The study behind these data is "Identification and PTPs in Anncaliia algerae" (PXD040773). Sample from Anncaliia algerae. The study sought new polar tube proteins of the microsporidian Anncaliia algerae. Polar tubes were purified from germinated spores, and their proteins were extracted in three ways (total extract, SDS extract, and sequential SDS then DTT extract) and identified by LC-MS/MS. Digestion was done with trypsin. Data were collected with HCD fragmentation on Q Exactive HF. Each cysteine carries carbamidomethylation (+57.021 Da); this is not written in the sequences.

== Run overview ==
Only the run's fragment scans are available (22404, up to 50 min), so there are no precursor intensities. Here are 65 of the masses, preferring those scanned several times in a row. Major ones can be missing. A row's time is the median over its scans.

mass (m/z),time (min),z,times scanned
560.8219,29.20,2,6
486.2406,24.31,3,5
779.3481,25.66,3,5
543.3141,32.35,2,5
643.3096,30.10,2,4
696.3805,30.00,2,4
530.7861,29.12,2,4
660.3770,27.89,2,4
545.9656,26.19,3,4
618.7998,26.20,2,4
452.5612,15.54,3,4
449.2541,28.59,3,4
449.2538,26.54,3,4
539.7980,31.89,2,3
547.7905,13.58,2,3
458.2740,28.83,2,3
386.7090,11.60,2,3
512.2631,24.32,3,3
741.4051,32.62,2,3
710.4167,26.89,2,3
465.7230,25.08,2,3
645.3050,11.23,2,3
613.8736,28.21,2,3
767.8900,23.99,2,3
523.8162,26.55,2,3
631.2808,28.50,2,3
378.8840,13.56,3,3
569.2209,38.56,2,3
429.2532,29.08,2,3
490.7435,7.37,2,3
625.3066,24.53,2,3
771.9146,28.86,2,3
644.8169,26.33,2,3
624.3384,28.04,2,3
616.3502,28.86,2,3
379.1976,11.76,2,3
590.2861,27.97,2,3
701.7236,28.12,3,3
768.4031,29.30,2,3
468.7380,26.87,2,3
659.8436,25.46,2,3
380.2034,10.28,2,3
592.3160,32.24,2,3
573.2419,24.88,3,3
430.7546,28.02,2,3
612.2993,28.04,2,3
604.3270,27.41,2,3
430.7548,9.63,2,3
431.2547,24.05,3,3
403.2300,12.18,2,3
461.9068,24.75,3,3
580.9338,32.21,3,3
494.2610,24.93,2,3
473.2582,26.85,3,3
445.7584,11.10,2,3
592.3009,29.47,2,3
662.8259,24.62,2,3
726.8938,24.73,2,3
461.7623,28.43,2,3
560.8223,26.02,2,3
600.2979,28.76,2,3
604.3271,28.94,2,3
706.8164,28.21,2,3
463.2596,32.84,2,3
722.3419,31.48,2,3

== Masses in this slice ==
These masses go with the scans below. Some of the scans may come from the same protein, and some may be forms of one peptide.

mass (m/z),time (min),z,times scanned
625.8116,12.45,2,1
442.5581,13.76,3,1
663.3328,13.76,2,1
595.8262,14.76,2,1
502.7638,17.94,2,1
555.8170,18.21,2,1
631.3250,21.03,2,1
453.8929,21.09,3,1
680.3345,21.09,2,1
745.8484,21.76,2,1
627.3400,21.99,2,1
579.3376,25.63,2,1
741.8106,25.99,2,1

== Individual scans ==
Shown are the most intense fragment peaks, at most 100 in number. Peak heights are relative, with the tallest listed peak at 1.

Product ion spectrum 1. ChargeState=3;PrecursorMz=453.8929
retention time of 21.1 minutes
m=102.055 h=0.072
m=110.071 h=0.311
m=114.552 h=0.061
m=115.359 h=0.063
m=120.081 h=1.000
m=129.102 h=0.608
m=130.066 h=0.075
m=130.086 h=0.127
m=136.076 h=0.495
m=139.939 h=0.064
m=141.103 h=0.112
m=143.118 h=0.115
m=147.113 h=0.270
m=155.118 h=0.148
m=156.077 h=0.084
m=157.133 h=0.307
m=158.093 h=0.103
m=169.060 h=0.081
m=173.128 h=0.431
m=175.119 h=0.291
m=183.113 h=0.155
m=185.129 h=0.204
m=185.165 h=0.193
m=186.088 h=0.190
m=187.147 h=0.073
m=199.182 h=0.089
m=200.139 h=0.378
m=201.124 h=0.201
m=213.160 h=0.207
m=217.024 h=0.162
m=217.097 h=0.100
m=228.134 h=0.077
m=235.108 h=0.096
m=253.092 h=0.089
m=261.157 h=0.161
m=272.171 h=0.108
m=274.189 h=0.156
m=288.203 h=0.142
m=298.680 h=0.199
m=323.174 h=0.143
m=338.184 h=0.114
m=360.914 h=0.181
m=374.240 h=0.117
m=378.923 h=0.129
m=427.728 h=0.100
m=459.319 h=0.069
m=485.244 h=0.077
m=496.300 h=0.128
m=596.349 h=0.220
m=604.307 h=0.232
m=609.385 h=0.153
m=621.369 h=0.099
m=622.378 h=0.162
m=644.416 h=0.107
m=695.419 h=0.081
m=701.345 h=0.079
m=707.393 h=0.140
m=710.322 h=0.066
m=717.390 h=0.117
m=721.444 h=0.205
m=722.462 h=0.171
Peptide call: NIYDHLSNEVR
Confidence: 99%
Competing matches: nothing close
Interpreted peaks: 102.055 (imm(E)), 110.071 (imm(H)), 136.076 (imm(Y)), 158.093 (y1-NH3), 175.119 (y1), 200.139 (a2), 228.134 (b2), 274.189 (y2), 338.184 (int. HLS), 427.728 (y7 2+), 485.244 (y8 2+), 604.307 (y5), 717.390 (y6)

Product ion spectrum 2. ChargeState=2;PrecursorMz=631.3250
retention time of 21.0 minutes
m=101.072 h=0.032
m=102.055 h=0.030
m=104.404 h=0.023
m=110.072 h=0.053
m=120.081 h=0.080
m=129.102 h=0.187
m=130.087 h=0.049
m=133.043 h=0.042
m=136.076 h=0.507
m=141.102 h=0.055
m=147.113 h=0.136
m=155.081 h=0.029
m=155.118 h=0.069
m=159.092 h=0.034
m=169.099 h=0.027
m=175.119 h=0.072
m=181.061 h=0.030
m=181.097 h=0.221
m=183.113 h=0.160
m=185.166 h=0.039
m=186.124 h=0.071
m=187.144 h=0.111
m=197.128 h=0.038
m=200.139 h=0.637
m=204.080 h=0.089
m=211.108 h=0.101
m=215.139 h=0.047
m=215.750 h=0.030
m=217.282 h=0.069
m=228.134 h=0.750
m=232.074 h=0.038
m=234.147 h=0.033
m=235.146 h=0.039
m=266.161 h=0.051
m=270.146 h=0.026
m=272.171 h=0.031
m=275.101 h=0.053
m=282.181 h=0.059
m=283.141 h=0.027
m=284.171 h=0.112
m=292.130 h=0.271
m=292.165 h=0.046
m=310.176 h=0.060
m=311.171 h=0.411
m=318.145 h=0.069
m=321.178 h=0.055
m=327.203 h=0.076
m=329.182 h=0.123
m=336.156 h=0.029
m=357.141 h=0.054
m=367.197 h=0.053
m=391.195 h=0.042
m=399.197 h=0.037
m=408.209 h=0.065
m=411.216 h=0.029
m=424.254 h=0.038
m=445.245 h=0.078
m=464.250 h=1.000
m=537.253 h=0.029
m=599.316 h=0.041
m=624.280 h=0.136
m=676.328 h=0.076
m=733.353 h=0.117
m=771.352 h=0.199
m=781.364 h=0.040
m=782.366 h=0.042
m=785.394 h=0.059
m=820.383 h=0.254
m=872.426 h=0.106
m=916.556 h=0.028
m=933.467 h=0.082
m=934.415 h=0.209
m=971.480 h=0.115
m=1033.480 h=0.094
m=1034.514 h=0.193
Peptide call: NLTISGPDPGYK
Confidence: 99%
Competing matches: nothing close
Interpreted peaks: 129.102 (y1-H2O), 130.087 (y1-NH3), 136.076 (imm(Y)), 147.113 (y1), 155.081 (int. GP), 187.144 (int. LT-CO), 197.128 (int. LT-H2O), 200.139 (a2), 211.108 (b2-NH3), 215.139 (int. LT), 228.134 (b2), 292.165 (y2-H2O), 310.176 (y2), 311.171 (b3-H2O), 318.145 (int. PGY), 329.182 (b3), 357.141 (int. SGPD), 367.197 (y3), 424.254 (b4-H2O), 464.250 (y4), 676.328 (y6), 733.353 (y7), 820.383 (y8), 933.467 (y9), 1034.514 (y10)

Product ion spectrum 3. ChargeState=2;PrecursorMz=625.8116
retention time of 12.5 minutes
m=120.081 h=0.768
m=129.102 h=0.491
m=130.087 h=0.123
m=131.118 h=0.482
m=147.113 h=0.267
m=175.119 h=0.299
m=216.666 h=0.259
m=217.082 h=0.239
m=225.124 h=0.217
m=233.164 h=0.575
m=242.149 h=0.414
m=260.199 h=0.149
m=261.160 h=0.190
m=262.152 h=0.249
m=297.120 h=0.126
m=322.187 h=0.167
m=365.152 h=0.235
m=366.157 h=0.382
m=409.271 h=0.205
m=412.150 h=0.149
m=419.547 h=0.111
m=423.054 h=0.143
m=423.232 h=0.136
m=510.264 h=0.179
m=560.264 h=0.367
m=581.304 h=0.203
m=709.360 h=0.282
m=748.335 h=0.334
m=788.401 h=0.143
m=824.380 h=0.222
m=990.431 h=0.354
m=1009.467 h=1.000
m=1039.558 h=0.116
Peptide call: IQGQDQASTFR
Confidence: 99%
Competing matches: nothing close
Interpreted peaks: 120.081 (imm(F)), 175.119 (y1), 225.124 (b2-NH3), 242.149 (b2), 322.187 (y2), 423.232 (y3), 510.264 (y4), 560.264 (y10-H2O 2+), 581.304 (y5), 709.360 (y6), 824.380 (y7), 1009.467 (y9)

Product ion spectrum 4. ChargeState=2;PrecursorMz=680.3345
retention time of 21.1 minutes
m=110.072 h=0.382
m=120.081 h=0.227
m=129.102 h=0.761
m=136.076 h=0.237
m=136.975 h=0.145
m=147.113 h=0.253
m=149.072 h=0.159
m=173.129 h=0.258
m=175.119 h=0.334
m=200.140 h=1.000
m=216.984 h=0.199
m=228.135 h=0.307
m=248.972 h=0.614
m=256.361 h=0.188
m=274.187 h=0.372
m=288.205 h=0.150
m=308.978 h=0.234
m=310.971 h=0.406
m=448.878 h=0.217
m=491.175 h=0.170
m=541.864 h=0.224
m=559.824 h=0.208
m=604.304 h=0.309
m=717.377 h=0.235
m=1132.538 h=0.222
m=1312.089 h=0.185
The same neutral mass as scan 1, in a different charge state and at about the same time. Recurring here: that scan's b2, y1, y2 and y5.
Peptide call: NIYDHLSNEVR
Confidence: 99%
Competing matches: nothing close
Interpreted peaks: 110.072 (imm(H)), 136.076 (imm(Y)), 175.119 (y1), 200.140 (a2), 228.135 (b2), 274.187 (y2), 604.304 (y5), 1132.538 (y9)

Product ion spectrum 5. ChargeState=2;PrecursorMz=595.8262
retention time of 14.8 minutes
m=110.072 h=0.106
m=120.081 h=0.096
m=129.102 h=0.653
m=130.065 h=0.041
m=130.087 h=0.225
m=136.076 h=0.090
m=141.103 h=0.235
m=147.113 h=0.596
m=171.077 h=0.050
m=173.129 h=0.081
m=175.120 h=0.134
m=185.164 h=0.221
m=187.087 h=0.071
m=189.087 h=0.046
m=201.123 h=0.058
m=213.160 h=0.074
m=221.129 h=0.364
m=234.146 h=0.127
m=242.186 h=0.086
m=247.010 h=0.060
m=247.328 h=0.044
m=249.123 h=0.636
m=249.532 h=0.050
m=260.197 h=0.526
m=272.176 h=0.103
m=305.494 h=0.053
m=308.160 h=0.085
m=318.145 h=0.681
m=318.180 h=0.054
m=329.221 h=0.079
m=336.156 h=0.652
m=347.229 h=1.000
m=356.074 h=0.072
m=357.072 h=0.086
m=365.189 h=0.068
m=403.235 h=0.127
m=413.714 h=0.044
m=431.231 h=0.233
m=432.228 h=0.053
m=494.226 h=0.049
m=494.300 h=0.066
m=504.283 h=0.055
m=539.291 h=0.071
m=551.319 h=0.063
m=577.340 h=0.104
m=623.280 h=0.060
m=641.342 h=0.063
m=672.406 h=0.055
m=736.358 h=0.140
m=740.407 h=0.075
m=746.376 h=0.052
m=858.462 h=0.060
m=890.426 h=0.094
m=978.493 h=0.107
Peptide call: IVNKLEEMSK
Confidence: 99%
Competing matches: nothing close
Interpreted peaks: 129.102 (y1-H2O), 130.087 (y1-NH3), 147.113 (y1), 185.164 (a2), 213.160 (b2), 234.146 (y2), 365.189 (y3), 494.226 (y4), 539.291 (y9 2+), 623.280 (y5), 736.358 (y6), 978.493 (y8)

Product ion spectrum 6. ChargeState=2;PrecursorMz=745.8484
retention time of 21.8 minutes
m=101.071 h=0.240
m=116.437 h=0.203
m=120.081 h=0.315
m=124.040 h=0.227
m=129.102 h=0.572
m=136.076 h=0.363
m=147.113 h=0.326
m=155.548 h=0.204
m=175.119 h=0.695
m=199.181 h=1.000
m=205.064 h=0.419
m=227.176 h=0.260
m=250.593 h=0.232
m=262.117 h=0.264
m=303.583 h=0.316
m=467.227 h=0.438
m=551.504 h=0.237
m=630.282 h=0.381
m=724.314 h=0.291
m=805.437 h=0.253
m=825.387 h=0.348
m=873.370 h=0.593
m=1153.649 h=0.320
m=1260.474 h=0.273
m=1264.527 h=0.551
Peptide call: ILNNYNEYYER
Confidence: 99%
Competing matches: nothing close
Interpreted peaks: 136.076 (imm(Y)), 175.119 (y1), 199.181 (a2), 227.176 (b2), 467.227 (y3), 630.282 (y4), 873.370 (y6), 1264.527 (y9)

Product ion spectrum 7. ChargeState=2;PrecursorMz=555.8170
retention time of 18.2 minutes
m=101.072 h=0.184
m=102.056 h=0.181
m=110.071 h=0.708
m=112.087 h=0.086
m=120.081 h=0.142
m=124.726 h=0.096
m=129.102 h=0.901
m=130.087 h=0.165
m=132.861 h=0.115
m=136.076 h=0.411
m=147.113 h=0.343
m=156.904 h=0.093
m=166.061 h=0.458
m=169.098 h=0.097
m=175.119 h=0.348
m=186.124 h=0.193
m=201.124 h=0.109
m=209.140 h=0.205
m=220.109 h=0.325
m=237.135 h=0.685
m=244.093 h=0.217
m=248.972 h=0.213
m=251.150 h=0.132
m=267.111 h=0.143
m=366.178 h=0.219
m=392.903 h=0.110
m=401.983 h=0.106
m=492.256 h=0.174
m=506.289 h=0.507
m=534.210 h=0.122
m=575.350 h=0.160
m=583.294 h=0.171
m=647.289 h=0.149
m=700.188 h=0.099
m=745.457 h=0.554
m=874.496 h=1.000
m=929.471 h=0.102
Peptide call: VHEGLSVLTR
Confidence: 99%
Competing matches: nothing close
Interpreted peaks: 102.056 (imm(E)), 110.071 (imm(H)), 112.087 (imm(R-NH3)), 175.119 (y1), 201.124 (int. LS), 209.140 (a2), 237.135 (b2), 267.111 (int. HE), 366.178 (b3), 506.289 (y9 2+), 575.350 (y5), 745.457 (y7), 874.496 (y8)

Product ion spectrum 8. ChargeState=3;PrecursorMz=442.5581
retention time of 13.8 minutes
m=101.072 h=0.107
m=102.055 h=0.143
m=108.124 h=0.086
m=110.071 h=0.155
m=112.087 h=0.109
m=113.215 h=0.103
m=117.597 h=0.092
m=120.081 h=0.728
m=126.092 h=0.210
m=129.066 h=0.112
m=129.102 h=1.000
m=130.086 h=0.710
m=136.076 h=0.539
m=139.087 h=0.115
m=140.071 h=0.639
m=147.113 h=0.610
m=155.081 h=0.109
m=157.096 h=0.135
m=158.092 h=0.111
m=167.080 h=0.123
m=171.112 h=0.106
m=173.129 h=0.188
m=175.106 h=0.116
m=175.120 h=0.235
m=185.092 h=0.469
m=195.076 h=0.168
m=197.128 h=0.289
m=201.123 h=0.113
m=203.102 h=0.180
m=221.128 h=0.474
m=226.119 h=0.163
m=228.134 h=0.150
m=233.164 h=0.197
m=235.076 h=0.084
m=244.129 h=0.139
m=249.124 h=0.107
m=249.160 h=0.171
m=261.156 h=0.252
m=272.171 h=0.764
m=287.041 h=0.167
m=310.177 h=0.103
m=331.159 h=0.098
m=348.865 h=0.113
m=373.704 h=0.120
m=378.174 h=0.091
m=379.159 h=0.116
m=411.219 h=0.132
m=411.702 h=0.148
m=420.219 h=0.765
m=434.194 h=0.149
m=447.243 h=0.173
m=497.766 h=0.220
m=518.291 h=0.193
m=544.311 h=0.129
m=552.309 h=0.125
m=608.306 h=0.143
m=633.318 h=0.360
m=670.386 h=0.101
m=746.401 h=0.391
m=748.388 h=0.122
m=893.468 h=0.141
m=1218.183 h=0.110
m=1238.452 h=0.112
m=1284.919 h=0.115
Peptide call: ETTTFLDKENK
Confidence: 99%
Competing matches: nothing close
Interpreted peaks: 102.055 (a1), 120.081 (imm(F)), 129.102 (y1-H2O), 130.086 (y1-NH3), 147.113 (y1), 203.102 (a2), 244.129 (y2-NH3), 261.156 (y2), 373.704 (y6 2+), 447.243 (y7 2+), 497.766 (y8 2+), 518.291 (y4), 633.318 (y5), 746.401 (y6), 893.468 (y7)

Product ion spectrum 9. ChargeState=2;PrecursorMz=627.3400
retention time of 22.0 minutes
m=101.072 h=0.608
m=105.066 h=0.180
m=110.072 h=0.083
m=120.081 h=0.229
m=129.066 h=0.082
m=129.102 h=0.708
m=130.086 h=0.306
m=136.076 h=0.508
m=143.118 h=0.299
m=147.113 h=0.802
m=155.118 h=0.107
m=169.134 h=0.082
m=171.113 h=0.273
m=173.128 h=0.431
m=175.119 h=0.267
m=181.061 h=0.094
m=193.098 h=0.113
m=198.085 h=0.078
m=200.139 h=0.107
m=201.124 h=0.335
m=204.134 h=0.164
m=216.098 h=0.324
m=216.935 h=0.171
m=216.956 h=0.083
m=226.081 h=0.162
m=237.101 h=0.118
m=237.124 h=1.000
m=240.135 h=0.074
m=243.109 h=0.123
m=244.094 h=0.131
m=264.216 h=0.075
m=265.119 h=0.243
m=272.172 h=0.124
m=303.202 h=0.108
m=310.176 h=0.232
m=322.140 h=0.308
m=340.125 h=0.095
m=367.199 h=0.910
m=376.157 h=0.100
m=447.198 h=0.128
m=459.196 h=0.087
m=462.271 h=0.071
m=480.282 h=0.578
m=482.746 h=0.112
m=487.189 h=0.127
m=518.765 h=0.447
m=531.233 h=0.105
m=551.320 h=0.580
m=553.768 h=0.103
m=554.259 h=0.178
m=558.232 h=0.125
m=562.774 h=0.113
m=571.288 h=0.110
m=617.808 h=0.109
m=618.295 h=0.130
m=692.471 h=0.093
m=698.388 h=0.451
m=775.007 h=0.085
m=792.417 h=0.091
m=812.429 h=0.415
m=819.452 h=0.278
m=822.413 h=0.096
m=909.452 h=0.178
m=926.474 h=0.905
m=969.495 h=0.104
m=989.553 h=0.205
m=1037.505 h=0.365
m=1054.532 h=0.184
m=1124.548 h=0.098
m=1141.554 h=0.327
Peptide call: TYGISTTNIVGK
Confidence: 99%
Competing matches: nothing close
Interpreted peaks: 129.102 (y1-H2O), 130.086 (y1-NH3), 136.076 (imm(Y)), 147.113 (y1), 204.134 (y2), 237.124 (a2), 265.119 (b2), 303.202 (y3), 322.140 (b3), 819.452 (y8), 989.553 (y10)

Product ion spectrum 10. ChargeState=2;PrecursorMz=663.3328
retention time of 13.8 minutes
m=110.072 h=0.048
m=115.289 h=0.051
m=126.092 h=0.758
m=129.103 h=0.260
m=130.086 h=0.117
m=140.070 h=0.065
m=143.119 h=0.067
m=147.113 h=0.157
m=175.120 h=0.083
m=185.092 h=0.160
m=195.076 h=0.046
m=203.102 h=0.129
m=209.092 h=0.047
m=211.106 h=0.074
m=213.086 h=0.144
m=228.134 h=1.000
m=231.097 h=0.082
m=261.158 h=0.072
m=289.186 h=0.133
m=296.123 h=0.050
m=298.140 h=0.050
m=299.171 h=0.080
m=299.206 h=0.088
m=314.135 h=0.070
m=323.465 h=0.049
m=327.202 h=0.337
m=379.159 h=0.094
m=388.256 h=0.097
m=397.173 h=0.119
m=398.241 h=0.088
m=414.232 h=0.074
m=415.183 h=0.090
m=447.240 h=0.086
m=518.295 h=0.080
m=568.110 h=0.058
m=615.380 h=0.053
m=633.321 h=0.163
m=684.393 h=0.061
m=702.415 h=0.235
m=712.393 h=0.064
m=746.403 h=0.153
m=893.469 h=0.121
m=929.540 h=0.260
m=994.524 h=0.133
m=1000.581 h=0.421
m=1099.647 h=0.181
Same neutral mass as scan 8, at another charge and at about the same time. The peaks in common include that scan's y1, y2, y4, y5, y6, y7 and y7 2+.
Peptide call: ETTTFLDKENK
Confidence: 99%
Competing matches: nothing close
Interpreted peaks: 129.103 (y1-H2O), 130.086 (y1-NH3), 147.113 (y1), 203.102 (a2), 213.086 (b2-H2O), 231.097 (b2), 261.158 (y2), 314.135 (b3-H2O), 415.183 (b4-H2O), 447.240 (y7 2+), 518.295 (y4), 633.321 (y5), 746.403 (y6), 893.469 (y7), 994.524 (y8)

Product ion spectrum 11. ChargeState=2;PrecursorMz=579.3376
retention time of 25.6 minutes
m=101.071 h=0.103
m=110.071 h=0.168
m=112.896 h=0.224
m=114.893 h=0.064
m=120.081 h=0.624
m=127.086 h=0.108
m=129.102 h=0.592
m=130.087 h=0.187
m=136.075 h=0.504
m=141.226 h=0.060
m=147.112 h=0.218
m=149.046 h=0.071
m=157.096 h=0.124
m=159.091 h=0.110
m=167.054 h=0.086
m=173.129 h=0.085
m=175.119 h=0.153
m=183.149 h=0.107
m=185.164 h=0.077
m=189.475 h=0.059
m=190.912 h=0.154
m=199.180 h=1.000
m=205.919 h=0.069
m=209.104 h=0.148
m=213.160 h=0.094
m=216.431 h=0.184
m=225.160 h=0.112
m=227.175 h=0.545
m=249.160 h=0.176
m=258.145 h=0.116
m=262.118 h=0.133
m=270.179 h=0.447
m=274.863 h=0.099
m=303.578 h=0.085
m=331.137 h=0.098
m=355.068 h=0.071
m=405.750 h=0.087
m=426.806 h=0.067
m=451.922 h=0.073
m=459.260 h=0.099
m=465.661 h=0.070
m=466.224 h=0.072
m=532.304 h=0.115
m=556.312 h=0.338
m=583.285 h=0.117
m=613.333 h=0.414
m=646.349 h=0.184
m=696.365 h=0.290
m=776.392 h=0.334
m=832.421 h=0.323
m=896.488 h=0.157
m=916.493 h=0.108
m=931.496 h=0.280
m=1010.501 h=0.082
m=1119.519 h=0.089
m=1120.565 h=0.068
Peptide call: IIVWNSGIQK
Confidence: 99%
Competing matches: nothing close
Interpreted peaks: 101.071 (imm(Q)), 129.102 (y1-H2O), 130.087 (y1-NH3), 147.112 (y1), 159.091 (imm(W)), 199.180 (a2), 227.175 (b2), 258.145 (y2-NH3), 532.304 (y5), 646.349 (y6), 696.365 (b6-NH3), 832.421 (y7), 931.496 (y8)

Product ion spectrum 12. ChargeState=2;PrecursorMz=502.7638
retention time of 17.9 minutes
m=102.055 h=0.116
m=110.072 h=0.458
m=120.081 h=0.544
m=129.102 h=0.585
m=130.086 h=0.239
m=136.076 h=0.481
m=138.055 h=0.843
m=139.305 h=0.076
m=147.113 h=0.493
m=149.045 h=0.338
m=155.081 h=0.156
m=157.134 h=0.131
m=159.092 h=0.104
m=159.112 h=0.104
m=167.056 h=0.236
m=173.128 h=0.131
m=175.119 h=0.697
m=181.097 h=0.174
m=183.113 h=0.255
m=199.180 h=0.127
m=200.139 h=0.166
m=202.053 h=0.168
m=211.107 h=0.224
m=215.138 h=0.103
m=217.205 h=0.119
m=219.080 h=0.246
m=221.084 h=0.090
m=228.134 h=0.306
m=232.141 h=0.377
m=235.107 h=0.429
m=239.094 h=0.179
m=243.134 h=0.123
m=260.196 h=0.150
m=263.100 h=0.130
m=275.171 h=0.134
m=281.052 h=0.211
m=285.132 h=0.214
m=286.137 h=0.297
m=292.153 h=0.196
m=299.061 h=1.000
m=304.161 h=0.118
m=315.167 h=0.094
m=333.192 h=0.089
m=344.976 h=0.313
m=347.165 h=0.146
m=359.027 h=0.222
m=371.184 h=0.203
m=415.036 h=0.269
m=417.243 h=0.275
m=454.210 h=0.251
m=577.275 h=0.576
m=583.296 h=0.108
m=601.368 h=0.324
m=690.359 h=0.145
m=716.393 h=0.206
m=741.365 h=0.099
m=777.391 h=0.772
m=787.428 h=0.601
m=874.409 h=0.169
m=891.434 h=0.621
Peptide call: INSLCLER
Confidence: 99%
Competing matches: nothing close
Interpreted peaks: 102.055 (imm(E)), 175.119 (y1), 200.139 (a2), 211.107 (b2-NH3), 228.134 (b2), 304.161 (y2), 315.167 (b3), 417.243 (y3), 577.275 (y4), 690.359 (y5), 777.391 (y6), 874.409 (y7-NH3), 891.434 (y7)

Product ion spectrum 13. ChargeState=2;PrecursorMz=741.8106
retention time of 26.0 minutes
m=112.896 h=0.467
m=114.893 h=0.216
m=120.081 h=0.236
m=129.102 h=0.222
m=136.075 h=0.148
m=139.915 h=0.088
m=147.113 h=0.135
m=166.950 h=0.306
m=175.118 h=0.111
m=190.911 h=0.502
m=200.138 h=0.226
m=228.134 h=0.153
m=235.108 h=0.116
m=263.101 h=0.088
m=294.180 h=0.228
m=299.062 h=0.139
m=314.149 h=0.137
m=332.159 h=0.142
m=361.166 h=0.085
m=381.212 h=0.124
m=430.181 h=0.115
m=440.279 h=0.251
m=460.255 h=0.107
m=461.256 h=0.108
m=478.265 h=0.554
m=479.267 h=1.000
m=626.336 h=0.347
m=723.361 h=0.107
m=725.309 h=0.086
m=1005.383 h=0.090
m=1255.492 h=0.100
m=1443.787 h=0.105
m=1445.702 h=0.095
Peptide call: NLSYCYCFAER
Confidence: 90%
Competing matches: nothing close
Interpreted peaks: 120.081 (imm(F)), 136.075 (imm(Y)), 175.118 (y1), 200.138 (a2), 228.134 (b2), 1005.383 (y7), 1255.492 (y9)

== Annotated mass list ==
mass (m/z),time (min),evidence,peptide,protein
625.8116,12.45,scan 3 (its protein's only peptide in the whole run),IQGQDQASTFR,Uncharacterized protein (A0A059EZL7) (rests on one peptide)
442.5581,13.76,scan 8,ETTTFLDKENK,PWWP domain-containing protein (A0A059F291)
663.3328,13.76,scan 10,ETTTFLDKENK,PWWP domain-containing protein (A0A059F291)
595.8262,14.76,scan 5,IVNKLEEMSK,PWWP domain-containing protein (A0A059F291)
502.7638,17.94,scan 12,INSLCLER,Uncharacterized protein (A0A059EY99)
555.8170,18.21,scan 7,VHEGLSVLTR,GHMP kinase N-terminal domain-containing protein (A0A059EWR6)
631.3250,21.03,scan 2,NLTISGPDPGYK,Saccharopine dehydrogenase NADP binding domain-containing protein (A0A059F033)
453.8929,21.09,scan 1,NIYDHLSNEVR,ethanolamine-phosphate cytidylyltransferase (A0A059EW26)
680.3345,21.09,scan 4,NIYDHLSNEVR,ethanolamine-phosphate cytidylyltransferase (A0A059EW26)
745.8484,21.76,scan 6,ILNNYNEYYER,ethanolamine-phosphate cytidylyltransferase (A0A059EW26)
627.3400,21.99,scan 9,TYGISTTNIVGK,ethanolamine-phosphate cytidylyltransferase (A0A059EW26)
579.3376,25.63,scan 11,IIVWNSGIQK,GHMP kinase N-terminal domain-containing protein (A0A059EWR6)
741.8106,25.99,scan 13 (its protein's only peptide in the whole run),NLSYCYCFAER,B box-type domain-containing protein (A0A059EXS1) (rests on one peptide)

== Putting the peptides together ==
- Scans 1, 4, 6 and 9: 3 peptides of ethanolamine-phosphate cytidylyltransferase (H312_03521, A0A059EW26). These scans cover residues 107-118, 243-253 and 273-283 of its 291 residues.
- Scans 5, 8 and 10: 2 peptides of PWWP domain-containing protein (H312_01537, A0A059F291). These scans cover residues 220-230 and 295-304 of its 344 residues.
- Scans 7 and 11: 2 peptides of GHMP kinase N-terminal domain-containing protein (H312_03433, A0A059EWR6). These scans cover residues 118-127 and 174-183 of its 292 residues.